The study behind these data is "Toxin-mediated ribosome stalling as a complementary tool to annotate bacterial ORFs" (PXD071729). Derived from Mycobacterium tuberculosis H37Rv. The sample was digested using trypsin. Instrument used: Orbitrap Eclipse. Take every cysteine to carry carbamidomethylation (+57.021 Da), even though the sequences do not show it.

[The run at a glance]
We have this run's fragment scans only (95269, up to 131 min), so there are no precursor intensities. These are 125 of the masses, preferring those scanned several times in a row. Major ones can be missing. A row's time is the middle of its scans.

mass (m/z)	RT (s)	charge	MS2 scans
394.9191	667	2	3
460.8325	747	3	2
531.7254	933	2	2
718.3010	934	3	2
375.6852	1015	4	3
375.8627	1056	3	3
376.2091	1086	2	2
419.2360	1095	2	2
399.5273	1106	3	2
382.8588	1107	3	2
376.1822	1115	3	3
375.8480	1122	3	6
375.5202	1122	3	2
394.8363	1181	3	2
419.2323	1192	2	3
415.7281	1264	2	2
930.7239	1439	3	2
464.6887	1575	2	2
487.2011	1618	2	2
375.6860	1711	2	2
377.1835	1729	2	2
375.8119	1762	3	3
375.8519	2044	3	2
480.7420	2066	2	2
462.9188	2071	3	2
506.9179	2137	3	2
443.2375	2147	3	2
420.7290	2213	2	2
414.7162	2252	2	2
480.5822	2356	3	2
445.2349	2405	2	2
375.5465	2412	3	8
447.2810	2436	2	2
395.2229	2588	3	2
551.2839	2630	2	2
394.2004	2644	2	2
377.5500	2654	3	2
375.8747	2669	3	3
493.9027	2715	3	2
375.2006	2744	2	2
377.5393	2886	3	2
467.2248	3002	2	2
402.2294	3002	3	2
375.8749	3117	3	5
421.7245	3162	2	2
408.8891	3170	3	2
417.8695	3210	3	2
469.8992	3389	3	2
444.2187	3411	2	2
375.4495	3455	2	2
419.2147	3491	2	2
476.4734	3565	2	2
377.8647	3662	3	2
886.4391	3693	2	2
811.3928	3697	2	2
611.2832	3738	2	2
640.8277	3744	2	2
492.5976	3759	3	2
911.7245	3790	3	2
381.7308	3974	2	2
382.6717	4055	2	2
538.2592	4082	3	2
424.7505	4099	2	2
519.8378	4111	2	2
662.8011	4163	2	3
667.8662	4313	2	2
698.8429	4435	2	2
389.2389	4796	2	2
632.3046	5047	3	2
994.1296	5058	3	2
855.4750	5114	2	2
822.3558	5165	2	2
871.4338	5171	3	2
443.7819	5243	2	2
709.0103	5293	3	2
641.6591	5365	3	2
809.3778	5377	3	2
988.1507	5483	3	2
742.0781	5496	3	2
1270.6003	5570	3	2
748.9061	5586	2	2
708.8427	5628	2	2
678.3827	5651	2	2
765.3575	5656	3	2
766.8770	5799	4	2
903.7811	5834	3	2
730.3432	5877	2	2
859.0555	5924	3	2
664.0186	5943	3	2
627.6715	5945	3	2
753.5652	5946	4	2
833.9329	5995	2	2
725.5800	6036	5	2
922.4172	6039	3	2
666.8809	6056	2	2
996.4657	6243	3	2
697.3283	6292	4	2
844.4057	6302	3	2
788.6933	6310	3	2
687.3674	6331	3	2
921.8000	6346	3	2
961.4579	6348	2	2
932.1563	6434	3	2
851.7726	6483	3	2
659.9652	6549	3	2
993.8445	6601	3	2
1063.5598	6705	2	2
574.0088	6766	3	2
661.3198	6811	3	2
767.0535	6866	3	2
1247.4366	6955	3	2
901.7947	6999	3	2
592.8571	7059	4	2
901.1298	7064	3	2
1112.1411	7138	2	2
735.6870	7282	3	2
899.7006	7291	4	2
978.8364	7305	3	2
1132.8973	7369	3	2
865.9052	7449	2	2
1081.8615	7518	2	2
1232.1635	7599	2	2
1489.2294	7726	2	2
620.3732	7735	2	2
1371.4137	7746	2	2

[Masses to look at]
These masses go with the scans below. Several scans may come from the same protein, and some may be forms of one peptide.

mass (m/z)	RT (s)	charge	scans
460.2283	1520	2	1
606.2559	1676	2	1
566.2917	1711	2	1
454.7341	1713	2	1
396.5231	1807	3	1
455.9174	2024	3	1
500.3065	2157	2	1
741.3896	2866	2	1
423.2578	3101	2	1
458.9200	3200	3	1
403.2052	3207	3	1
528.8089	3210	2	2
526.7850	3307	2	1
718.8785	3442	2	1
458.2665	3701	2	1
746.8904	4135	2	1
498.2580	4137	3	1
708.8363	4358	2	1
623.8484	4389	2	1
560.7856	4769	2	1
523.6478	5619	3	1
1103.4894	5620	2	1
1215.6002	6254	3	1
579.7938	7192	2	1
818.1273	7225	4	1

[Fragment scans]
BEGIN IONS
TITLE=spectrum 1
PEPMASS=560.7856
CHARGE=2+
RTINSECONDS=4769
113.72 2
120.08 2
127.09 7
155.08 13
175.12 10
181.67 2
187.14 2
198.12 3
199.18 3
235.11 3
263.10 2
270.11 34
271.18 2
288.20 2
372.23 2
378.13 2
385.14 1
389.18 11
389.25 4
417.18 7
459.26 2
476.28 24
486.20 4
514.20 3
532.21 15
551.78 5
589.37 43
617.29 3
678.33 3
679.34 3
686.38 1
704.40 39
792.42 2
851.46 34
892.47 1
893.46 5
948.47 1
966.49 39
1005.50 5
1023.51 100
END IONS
Identified fragments: 175.12 [y1 +R], 288.20 [y2 +L], 389.25 [y3 +T], 476.28 [y4 +S], 589.37 [y5 +L], 704.40 [y6 +D], 851.46 [y7 +F], 966.49 [y8 +D], 1023.51 [y9 +G], 155.08 [b2 +PG], 270.11 [b3 +D], 417.18 [b4 +F], 532.21 [b5 +D], 271.18 [y2-NH3], 372.23 [y3-NH3], 459.26 [y4-NH3], 686.38 [y6-H2O], 948.47 [y8-H2O], 1005.50 [y9-H2O], 514.20 [b5-H2O], 127.09 [a2], 389.18 [a4], 551.78 [precursor-H2O 2+], 235.11 [int(DF-CO)], 263.10 [int(DF)], 378.13 [int(DFD)], 120.08 [immonium F]
Sequence: PGDFDLSTLR
Confidence: 90%
Other candidates: nothing close
Protein: Putative ligase Rv1013 (pks16, O05598)

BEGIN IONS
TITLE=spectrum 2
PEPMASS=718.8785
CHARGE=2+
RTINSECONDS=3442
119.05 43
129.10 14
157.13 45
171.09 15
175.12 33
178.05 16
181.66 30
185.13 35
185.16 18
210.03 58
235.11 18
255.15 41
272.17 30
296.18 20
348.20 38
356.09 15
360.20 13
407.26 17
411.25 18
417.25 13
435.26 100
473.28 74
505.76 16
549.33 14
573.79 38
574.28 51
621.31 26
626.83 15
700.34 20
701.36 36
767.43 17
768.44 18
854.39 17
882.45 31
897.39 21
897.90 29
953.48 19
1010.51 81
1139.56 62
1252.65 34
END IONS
Identified fragments: 175.12 [y1 +R], 411.25 [y3 +HV], 767.43 [y6 +EQV], 882.45 [y7 +D], 953.48 [y8 +A], 1010.51 [y9 +G], 505.76 [y9 2+], 1139.56 [y10 +E], 1252.65 [y11 +L], 626.83 [y11 2+], 185.13 [b2 +AI], 573.79 [b11-NH3 2+], 157.13 [a2], 574.28 [b11-NH3 2+ iso1]
Sequence: AILEGADEQVHVR
Confidence: 99%
Other candidates: nothing close
Protein: UvrABC system protein A (uvrA, P9WQK7)

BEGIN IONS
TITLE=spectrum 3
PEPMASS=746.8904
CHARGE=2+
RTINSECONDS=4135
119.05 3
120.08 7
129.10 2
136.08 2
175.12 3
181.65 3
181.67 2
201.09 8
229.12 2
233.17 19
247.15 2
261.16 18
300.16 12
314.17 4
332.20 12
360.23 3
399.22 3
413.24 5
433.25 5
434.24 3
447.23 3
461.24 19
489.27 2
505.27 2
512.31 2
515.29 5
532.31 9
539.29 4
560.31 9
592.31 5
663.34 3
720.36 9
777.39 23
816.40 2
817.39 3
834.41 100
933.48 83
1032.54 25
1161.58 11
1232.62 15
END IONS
Identified fragments: 175.12 [y1 +R], 434.24 [y4 +ATS], 592.31 [y6 +SA], 663.34 [y7 +A], 720.36 [y8 +G], 777.39 [y9 +G], 834.41 [y10 +G], 933.48 [y11 +V], 1032.54 [y12 +V], 1161.58 [y13 +E], 1232.62 [y14 +A], 261.16 [b2 +FL], 332.20 [b3 +A], 461.24 [b4 +E], 560.31 [b5 +V], 816.40 [y10-H2O], 817.39 [y10-NH3], 233.17 [a2], 433.25 [a4], 532.31 [a5], 201.09 [int(AE)], 229.12 [int(EV)], 300.16 [int(AEV)], 314.17 [int(LAE)], 399.22 [int(AEVV)], 413.24 [int(LAEV)], 120.08 [immonium F]
Sequence: FLAEVVGGGASAATSR
Confidence: 99%
Other candidates: nothing close
Protein: UvrABC system protein A (uvrA, P9WQK7)

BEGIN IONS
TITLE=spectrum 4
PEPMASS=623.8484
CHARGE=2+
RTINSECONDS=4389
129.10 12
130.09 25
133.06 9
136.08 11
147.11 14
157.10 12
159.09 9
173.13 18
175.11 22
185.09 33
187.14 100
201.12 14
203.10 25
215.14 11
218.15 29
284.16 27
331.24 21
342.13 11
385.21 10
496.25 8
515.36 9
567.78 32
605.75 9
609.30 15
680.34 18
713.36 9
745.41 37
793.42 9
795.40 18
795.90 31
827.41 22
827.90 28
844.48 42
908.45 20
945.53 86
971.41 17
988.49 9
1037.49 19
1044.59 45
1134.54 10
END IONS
Identified fragments: 147.11 [y1 +K], 218.15 [y2 +A], 331.24 [y3 +L], 515.36 [y5 +AL], 745.41 [y7 +DD], 844.48 [y8 +V], 945.53 [y9 +T], 1044.59 [y10 +V], 203.10 [b2 +TT], 129.10 [y1-H2O], 130.09 [y1-NH3], 201.12 [y2-NH3], 185.09 [b2-H2O], 284.16 [b3-H2O], 385.21 [b4-H2O], 175.11 [a2]
Sequence: TTVTVDDALLAK
Confidence: 99%
Other candidates: nothing close
Protein: Antitoxin VapB32 (vapB32, P9WJ33)
Looks chimeric with: IPEDLAFAESR [z=2] - 609.30 [y5], 680.34 [y6], 793.42 [y7], 908.45 [y8], 1037.49 [y9], 1134.54 [y10]

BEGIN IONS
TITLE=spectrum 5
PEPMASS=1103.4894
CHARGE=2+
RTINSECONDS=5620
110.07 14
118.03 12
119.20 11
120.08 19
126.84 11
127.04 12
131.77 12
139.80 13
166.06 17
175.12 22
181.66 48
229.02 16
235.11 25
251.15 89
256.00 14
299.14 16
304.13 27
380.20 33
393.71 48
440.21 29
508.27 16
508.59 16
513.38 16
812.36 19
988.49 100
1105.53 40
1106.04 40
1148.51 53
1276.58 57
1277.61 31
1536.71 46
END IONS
Identified fragments: 175.12 [y1 +R], 988.49 [y9], 1148.51 [y10 +C], 1276.58 [y12 +GA], 1536.71 [y14 +PY], 812.36 [y15 2+ +S], 235.11 [b2 +SF], 304.13 [b3-H2O], 299.14 [int(NSP)], 120.08 [immonium F]
Sequence: SFSFNSPYGACPECSGLGIR
Confidence: 90%
Other candidates: nothing close
Protein: UvrABC system protein A (uvrA, P9WQK7)

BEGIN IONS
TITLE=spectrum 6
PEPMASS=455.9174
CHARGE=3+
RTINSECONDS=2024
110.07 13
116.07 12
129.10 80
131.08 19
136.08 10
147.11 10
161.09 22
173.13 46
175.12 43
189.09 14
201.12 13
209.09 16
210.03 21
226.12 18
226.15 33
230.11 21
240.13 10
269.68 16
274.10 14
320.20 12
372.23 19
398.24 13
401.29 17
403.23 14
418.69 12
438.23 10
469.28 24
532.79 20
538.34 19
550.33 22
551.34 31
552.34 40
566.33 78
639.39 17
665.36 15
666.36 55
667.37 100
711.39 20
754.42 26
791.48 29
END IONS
Identified fragments: 147.11 [y1 +K], 372.23 [y3 +PQ], 469.28 [y4 +P], 566.33 [y5 +P], 791.48 [y7 +PK], 532.79 [y10 2+ +SGE], 189.09 [b2 +TS], 129.10 [y1-H2O], 161.09 [a2], 274.10 [int(SGE)]
Sequence: TSLSGEPKPPPQK
Confidence: 99%
Other candidates: nothing close
Protein: 3-hydroxyacyl-thioester dehydratase X (htdX, O53664)

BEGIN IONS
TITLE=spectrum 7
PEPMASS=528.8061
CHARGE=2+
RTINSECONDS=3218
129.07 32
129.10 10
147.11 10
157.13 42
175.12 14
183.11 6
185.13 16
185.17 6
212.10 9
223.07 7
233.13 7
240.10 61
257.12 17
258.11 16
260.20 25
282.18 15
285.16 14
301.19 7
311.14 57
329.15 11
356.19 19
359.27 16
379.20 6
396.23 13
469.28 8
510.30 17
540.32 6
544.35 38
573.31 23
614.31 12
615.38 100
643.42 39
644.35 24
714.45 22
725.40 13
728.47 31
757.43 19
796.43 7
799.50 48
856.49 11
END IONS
Identified fragments: 147.11 [y1 +K], 260.20 [y2 +L], 359.27 [y3 +V], 544.35 [y5 +GQ], 615.38 [y6 +A], 728.47 [y7 +I], 799.50 [y8 +A], 258.11 [b2 +EQ], 329.15 [b3 +A], 129.10 [y1-H2O], 240.10 [b2-H2O], 311.14 [b3-H2O], 129.07 [int(AG)], 157.13 [int(AI-CO)], 185.13 [int(AI)], 257.12 [int(AGQ)], 285.16 [int(GQV)], 356.19 [int(AGQV)]
Sequence: EQAIAGQVLK
Confidence: 99%
Other candidates: nothing close
Protein: UvrABC system protein A (uvrA, P9WQK7)

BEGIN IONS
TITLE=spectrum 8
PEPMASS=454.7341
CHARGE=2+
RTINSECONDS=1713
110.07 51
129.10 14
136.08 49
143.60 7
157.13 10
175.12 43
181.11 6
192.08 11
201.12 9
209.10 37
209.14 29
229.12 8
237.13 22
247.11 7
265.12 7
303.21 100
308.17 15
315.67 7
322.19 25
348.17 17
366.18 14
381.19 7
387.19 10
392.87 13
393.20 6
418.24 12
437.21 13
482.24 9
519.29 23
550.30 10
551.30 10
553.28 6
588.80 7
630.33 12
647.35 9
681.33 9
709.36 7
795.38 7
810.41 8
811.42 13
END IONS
Identified fragments: 175.12 [y1 +R], 482.24 [y4 +GYS], 681.33 [y6 +AQ], 795.38 [y7 +N], 136.08 [immonium Y]
Sequence: LNAQGYSR
Confidence: 98%
Other candidates: nothing close
Protein: UvrABC system protein A (uvrA, P9WQK7)

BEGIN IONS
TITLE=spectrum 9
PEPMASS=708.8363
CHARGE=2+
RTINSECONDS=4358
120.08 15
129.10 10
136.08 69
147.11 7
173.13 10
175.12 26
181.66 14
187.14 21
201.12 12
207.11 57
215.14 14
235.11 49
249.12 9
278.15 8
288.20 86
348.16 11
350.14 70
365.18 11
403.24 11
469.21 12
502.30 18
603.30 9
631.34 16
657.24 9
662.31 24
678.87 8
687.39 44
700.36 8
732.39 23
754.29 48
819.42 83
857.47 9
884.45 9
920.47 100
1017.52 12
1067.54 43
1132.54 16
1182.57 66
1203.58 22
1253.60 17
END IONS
Identified fragments: 175.12 [y1 +R], 288.20 [y2 +I], 502.30 [y4 +VD], 631.34 [y5 +E], 732.39 [y6 +T], 819.42 [y7 +S], 920.47 [y8 +T], 1067.54 [y9 +F], 1182.57 [y10 +D], 1253.60 [y11 +A], 235.11 [b2 +YA], 350.14 [b3 +D], 207.11 [a2], 249.12 [int(FT)], 120.08 [immonium F], 136.08 [immonium Y]
Sequence: YADFTSTEVDIR
Confidence: 99%
Other candidates: nothing close
Protein: Uncharacterized protein Rv0966c (Rv0966c, P9WKM1) (or a close relative)

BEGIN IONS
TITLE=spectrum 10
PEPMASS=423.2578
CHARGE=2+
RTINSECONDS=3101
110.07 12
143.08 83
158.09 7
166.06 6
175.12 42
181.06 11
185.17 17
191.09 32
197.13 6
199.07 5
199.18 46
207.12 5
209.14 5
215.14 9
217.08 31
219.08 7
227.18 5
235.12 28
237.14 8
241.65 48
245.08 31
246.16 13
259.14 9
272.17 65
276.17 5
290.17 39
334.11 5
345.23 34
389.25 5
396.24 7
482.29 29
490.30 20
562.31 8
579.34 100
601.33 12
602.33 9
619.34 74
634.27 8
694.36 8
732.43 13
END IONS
Identified fragments: 175.12 [y1 +R], 276.17 [y2 +T], 389.25 [y3 +L], 490.30 [y4 +T], 619.34 [y5 +E], 732.43 [y6 +I], 227.18 [b2 +LI], 158.09 [y1-NH3], 259.14 [y2-NH3], 601.33 [y5-H2O], 199.18 [a2]
Sequence: LIETLTR
Confidence: 99%
Other candidates: nothing close
Protein: UvrABC system protein A (uvrA, P9WQK7)
Looks chimeric with: SMDELDPHVAR [z=3] - 219.08 [b2], 246.16 [y2], 334.11 [b3], 345.23 [y3], 482.29 [y4], 579.34 [y5], 694.36 [y6]

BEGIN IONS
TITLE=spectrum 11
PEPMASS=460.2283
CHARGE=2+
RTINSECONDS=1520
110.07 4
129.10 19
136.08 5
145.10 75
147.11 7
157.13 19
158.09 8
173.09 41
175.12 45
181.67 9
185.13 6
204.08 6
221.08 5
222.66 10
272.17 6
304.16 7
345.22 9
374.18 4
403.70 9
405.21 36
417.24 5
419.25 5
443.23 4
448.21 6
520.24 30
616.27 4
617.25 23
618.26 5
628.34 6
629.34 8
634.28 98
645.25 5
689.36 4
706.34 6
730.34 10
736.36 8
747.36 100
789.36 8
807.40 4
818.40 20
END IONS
Identified fragments: 175.12 [y1 +R], 304.16 [y2 +E], 405.21 [y3 +T], 520.24 [y4 +D], 634.28 [y5 +N], 747.36 [y6 +L], 374.18 [y6 2+], 818.40 [y7 +A], 173.09 [b2 +TA], 158.09 [y1-NH3], 616.27 [y5-H2O], 617.25 [y5-NH3], 730.34 [y6-NH3], 145.10 [a2], 157.13 [int(AL-CO)], 185.13 [int(AL)]
Sequence: TALNDTER
Confidence: 99%
Other candidates: nothing close
Protein: Uncharacterized MFS-type transporter EfpA (efpA, P9WJY5)

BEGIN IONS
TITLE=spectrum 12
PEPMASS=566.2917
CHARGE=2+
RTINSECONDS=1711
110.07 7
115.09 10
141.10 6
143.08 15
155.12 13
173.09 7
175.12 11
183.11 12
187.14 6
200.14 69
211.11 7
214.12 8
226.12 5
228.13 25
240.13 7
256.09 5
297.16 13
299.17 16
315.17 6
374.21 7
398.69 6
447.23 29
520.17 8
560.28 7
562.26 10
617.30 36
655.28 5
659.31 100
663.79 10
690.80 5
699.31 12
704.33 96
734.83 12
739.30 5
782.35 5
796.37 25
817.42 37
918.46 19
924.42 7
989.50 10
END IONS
Identified fragments: 175.12 [y1 +R], 374.21 [y3 +AQ], 560.28 [y5 +GE], 617.30 [y6 +G], 704.33 [y7 +S], 817.42 [y8 +L], 918.46 [y9 +T], 989.50 [y10 +A], 143.08 [b2 +AA], 214.12 [b3 +A], 315.17 [b4 +T], 297.16 [b4-H2O], 115.09 [a2]
Sequence: AAATLSGGEAQR
Confidence: 99%
Other candidates: nothing close
Protein: UvrABC system protein A (uvrA, P9WQK7)
Looks chimeric with: NLAAGTDEQHPDSQGR [z=3] - 228.13 [b2], 299.17 [b3], 447.23 [y4], 562.26 [y5], 659.31 [y6], 796.37 [y7], 924.42 [y8]

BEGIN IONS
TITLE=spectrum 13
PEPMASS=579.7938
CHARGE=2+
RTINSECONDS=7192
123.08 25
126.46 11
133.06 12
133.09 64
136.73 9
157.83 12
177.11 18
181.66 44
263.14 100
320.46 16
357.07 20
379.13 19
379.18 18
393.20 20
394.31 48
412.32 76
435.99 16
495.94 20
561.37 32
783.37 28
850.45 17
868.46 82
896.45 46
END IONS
Identified fragments: 896.45 [y8], 263.14 [b2 +YV]
Sequence: YVESLSAYAR
Confidence: 40%
Other candidates: anything else [60%]
Protein: UvrABC system protein A (uvrA, P9WQK7), if the peptide is right

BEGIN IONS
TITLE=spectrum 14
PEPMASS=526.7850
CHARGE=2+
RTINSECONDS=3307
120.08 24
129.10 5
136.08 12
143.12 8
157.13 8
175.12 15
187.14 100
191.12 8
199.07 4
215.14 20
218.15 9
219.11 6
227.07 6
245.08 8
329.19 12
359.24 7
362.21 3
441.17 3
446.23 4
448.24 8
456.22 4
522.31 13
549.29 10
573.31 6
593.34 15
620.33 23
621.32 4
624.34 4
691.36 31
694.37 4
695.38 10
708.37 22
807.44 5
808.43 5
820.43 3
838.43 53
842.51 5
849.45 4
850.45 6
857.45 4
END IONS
Identified fragments: 218.15 [y2 +AK], 448.24 [y4 +TE], 549.29 [y5 +T], 620.33 [y6 +A], 691.36 [y7 +A], 838.43 [y8 +F], 215.14 [b2 +TL], 362.21 [b3 +F], 129.10 [y1-H2O], 820.43 [y8-H2O], 187.14 [a2], 191.12 [int(FA-CO)], 219.11 [int(FA)], 120.08 [immonium F]
Sequence: TLFAATTEAK
Confidence: 99%
Other candidates: nothing close
Protein: UvrABC system protein A (uvrA, P9WQK7)
Looks chimeric with: EDVDAYALR [z=2] - 175.12 [y1], 245.08 [b2], 359.24 [y3], 522.31 [y4], 593.34 [y5], 708.37 [y6], 807.44 [y7]

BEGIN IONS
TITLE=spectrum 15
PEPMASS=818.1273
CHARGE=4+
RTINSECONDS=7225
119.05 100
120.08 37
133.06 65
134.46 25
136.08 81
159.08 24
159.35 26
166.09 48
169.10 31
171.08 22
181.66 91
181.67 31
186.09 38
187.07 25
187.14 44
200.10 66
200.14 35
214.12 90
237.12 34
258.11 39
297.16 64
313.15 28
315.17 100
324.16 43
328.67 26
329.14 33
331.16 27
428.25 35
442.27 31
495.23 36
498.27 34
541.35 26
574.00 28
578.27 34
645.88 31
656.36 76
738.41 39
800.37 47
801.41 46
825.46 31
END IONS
Identified fragments: no assignments
Sequence: unknown

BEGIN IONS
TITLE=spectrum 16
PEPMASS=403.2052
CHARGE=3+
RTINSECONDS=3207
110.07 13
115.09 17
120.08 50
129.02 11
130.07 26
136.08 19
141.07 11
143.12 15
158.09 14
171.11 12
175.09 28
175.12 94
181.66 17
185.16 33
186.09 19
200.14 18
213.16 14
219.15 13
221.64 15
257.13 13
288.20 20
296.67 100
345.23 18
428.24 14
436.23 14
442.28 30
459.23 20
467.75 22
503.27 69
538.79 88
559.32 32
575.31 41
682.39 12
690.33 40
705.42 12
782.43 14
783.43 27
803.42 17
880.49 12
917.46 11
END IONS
Identified fragments: 175.12 [y1 +R], 575.31 [y5], 690.33 [y6 +D], 803.42 [y7 +L], 158.09 [y1-NH3]
Sequence: LSGM(+15.99)LDTLDAR
Confidence: 50%
Other candidates: anything else [50%]
Protein: Putative ATP-binding protein Rv3427c in insertion sequence (Rv3427c, Q50701), if the peptide is right

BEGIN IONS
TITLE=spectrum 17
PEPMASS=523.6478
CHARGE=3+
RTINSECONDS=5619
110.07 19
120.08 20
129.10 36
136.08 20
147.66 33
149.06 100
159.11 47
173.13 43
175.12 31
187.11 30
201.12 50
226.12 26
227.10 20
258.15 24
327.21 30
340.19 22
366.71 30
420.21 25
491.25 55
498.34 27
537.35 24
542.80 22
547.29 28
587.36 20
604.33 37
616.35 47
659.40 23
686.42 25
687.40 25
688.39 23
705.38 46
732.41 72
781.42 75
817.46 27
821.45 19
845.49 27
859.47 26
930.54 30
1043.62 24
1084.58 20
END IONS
Identified fragments: 420.21 [y4], 491.25 [y5 +A], 604.33 [y6 +L], 705.38 [y7 +T], 129.10 [y1-H2O], 659.40 [b13-H2O 2+]
Sequence: LKPEILAVTLAGESK
Confidence: 90%
Other candidates: nothing close
Protein: UvrABC system protein A (uvrA, P9WQK7)
Looks chimeric with: ATGSAHLLMTSPLLR [z=3] - 175.12 [y1], 498.34 [y4], 686.42 [y6], 817.46 [y7], 930.54 [y8]

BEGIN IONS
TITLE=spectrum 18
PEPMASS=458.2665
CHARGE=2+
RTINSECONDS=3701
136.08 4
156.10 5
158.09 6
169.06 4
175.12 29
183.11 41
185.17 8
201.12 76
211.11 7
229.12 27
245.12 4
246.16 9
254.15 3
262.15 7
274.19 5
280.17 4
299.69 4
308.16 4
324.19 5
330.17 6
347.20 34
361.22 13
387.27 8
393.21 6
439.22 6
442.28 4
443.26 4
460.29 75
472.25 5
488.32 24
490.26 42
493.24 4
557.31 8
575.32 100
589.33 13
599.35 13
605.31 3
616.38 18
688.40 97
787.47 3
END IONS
Identified fragments: 175.12 [y1 +R], 274.19 [y2 +V], 387.27 [y3 +L], 488.32 [y4 +T], 616.38 [y5 +Q], 158.09 [y1-NH3], 599.35 [y5-NH3], 299.69 [y5-H2O 2+], 169.06 [b2-H2O]
Sequence: EGLQTLVR
Confidence: 99%
Other candidates: nothing close
Protein: Antitoxin VapB32 (vapB32, P9WJ33)
Looks chimeric with: EVLDLTAR [z=2] - 229.12 [b2], 246.16 [y2], 347.20 [y3], 460.29 [y4], 575.32 [y5], 688.40 [y6], 787.47 [y7]

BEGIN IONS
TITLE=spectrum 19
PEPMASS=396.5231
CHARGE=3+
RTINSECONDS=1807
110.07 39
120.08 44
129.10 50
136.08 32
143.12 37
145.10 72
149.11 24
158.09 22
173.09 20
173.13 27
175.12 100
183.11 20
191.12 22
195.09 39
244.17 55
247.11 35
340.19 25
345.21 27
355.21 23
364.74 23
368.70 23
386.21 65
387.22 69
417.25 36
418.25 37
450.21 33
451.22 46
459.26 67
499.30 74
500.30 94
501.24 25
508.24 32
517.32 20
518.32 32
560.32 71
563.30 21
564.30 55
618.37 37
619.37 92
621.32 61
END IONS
Identified fragments: 175.12 [y1 +R], 459.26 [y4 +GVQ], 560.32 [y5 +T], 158.09 [y1-NH3], 340.19 [y6-H2O 2+], 368.70 [y7-H2O 2+], 110.07 [immonium H], 120.08 [immonium F]
Sequence: GNDFGHTGVQR
Confidence: 90%
Other candidates: nothing close
Protein: Ribonuclease VapC28 (vapC28, P9WF81)

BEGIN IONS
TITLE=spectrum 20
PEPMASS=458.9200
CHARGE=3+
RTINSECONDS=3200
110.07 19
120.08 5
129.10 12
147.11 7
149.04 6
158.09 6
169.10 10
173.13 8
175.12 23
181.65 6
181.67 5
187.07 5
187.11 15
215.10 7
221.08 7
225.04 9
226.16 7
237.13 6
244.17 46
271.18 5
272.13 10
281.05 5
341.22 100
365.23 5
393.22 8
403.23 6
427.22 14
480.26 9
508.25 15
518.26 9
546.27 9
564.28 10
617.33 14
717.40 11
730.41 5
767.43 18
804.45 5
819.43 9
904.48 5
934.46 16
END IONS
Identified fragments: 147.11 [y1 +K], 244.17 [y2 +P], 341.22 [y3 +P], 767.43 [y7], 215.10 [b2 +VD], 272.13 [b3 +G], 129.10 [y1-H2O], 226.16 [y2-H2O], 187.11 [a2], 237.13 [int(VH)], 393.22 [int(GVVH)], 427.22 [int(PLTD)], 110.07 [immonium H]
Sequence: VDGVVHPLTDPPK selected as M+1
Confidence: 99%
Other candidates: nothing close
Protein: UvrABC system protein A (uvrA, P9WQK7)

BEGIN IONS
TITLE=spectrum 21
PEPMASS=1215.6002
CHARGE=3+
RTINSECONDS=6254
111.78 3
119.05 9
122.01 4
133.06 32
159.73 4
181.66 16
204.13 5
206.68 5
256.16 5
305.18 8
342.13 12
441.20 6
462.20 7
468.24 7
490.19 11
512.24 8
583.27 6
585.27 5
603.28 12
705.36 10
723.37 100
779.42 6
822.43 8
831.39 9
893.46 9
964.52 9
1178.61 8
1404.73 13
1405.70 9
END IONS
Identified fragments: 204.13 [y2 +GK], 305.18 [y3 +T], 468.24 [y4 +Y], 723.37 [y7 +PAS], 822.43 [y8 +V], 893.46 [y9 +A], 964.52 [y10 +A], 1178.61 [y12 +DV], 490.19 [b4], 603.28 [b5 +I], 831.39 [b7 +ID], 705.36 [y7-H2O], 585.27 [b5-H2O], 462.20 [a4], 342.13 [int(PED)], 441.20 [int(PEDV)], 512.24 [int(PEDVA)], 583.27 [int(PEDVAA)]
Sequence: TSDWIIDLGPEGGAGGGTVVAQGTPEDVAAVPASYTGK selected as M+1
Confidence: 90%
Other candidates: nothing close
Protein: UvrABC system protein A (uvrA, P9WQK7)

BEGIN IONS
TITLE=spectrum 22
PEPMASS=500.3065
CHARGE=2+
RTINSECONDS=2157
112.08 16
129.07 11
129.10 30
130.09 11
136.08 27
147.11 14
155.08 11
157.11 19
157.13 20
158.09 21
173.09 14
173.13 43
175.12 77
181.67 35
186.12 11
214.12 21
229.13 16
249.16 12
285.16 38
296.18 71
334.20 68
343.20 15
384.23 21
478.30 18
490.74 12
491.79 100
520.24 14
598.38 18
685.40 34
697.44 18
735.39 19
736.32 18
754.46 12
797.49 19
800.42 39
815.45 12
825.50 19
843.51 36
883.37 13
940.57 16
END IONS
Identified fragments: 175.12 [y1 +R], 843.51 [y8], 598.38 [b5], 697.44 [b6 +V], 754.46 [b7 +G], 825.50 [b8 +A], 157.11 [y1-H2O], 158.09 [y1-NH3], 229.13 [y2-NH3], 491.79 [precursor-NH3 2+]
Sequence: RQLTVVGAR
Confidence: 99%
Other candidates: nothing close
Protein: UvrABC system protein A (uvrA, P9WQK7)

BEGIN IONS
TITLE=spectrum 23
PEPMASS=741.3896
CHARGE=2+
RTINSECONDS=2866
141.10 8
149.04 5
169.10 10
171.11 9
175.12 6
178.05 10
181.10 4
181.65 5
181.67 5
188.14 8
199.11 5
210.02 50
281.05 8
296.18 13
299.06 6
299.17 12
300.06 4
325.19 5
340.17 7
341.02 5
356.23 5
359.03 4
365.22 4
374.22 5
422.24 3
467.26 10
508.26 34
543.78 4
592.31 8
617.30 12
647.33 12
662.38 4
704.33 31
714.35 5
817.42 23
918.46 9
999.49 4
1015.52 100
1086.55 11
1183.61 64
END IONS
Identified fragments: 175.12 [y1 +R], 374.22 [y3 +AQ], 617.30 [y6 +GGE], 704.33 [y7 +S], 817.42 [y8 +L], 918.46 [y9 +T], 1015.52 [y10 +P], 508.26 [y10 2+], 1086.55 [y11 +A], 543.78 [y11 2+], 1183.61 [y12 +P], 592.31 [y12 2+], 171.11 [b2 +LG], 299.17 [b3 +Q], 467.26 [b5 +PA], 647.33 [y13-H2O 2+], 141.10 [int(PA-CO)], 169.10 [int(PA)], 181.10 [int(PT-H2O)], 199.11 [int(PT)]
Sequence: LGQPAPTLSGGEAQR
Confidence: 99%
Other candidates: nothing close
Protein: UvrABC system protein A (uvrA, P9WQK7)

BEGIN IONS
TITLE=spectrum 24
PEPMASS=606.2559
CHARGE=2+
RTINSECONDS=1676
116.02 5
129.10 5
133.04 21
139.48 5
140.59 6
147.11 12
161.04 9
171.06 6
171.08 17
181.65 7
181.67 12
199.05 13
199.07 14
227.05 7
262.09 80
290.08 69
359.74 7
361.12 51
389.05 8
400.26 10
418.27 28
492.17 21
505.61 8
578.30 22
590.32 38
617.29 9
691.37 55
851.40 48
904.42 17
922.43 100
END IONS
Identified fragments: 147.11 [y1 +K], 418.27 [y4 +GTI], 590.32 [y6 +GD], 691.37 [y7 +T], 851.40 [y8 +C], 922.43 [y9 +A], 290.08 [b2 +CE], 361.12 [b3 +A], 129.10 [y1-H2O], 400.26 [y4-H2O], 904.42 [y9-H2O], 133.04 [a1], 262.09 [a2]
Sequence: CEACTGDGTIK
Confidence: 99%
Other candidates: nothing close
Protein: UvrABC system protein A (uvrA, P9WQK7)

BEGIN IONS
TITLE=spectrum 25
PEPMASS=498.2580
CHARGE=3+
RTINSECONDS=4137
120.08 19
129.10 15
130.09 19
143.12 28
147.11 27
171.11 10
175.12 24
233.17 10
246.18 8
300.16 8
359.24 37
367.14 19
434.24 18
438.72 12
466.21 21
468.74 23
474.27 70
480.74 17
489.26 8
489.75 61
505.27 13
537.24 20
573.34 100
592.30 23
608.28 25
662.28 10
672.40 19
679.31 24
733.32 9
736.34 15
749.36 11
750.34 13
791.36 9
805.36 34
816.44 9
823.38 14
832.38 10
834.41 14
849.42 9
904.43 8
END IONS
Same neutral mass as scan 3, at another charge and at about the same time. Recurring here: that scan's y1, y4, y6 and y10.
Identified fragments: 175.12 [y1 +R], 434.24 [y4 +ATS], 505.27 [y5 +A], 592.30 [y6 +S], 834.41 [y10], 233.17 [a2], 120.08 [immonium F]
Sequence: FLAEVVGGGASAATSR
Confidence: 80%
Other candidates: anything else [20%]
Protein: UvrABC system protein A (uvrA, P9WQK7), if the peptide is right

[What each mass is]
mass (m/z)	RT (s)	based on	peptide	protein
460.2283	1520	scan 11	TALNDTER	efpA
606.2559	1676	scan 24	CEACTGDGTIK	uvrA
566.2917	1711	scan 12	AAATLSGGEAQR	uvrA
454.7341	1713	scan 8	LNAQGYSR	uvrA
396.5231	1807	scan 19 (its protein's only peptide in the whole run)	GNDFGHTGVQR	vapC28 (rests on one peptide)
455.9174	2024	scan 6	TSLSGEPKPPPQK	htdX
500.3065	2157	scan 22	RQLTVVGAR	uvrA
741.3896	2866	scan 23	LGQPAPTLSGGEAQR	uvrA
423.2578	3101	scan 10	LIETLTR	uvrA
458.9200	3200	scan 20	VDGVVHPLTDPPK selected as M+1	uvrA
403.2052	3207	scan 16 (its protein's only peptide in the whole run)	LSGM(+15.99)LDTLDAR (uncertain)	Rv3427c, if the peptide is right (rests on one peptide)
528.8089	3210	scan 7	EQAIAGQVLK	uvrA
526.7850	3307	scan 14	TLFAATTEAK	uvrA
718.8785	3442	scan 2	AILEGADEQVHVR	uvrA
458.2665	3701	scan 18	EGLQTLVR	vapB32
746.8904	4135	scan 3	FLAEVVGGGASAATSR	uvrA
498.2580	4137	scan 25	FLAEVVGGGASAATSR (uncertain)	uvrA, if the peptide is right
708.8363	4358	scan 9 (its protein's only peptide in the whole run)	YADFTSTEVDIR	Rv0966c (or a close relative) (rests on one peptide)
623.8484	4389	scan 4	TTVTVDDALLAK	vapB32
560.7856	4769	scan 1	PGDFDLSTLR	pks16
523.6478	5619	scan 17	LKPEILAVTLAGESK	uvrA
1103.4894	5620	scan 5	SFSFNSPYGACPECSGLGIR	uvrA
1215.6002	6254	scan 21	TSDWIIDLGPEGGAGGGTVVAQGTPEDVAAVPASYTGK selected as M+1	uvrA
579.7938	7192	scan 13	YVESLSAYAR (only a guess)	uvrA, if the peptide is right
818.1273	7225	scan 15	no label	-

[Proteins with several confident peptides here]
- Scans 2, 3, 5, 7, 8, 10, 12, 14, 17, 20, 21, 22, 23 and 24: 14 peptides of UvrABC system protein A (uvrA, P9WQK7). These scans cover residues 170-177, 180-192, 272-291, 353-365, 420-434, 466-475, 497-508, 541-547, 625-633, 726-735, 753-763, 836-850 and 910-963 of its 972 residues. Scans 13 and 25 may belong here too.
- Scans 4 and 18: 2 peptides of Antitoxin VapB32 (vapB32, P9WJ33). These scans cover residues 3-14 and 30-37 of its 65 residues.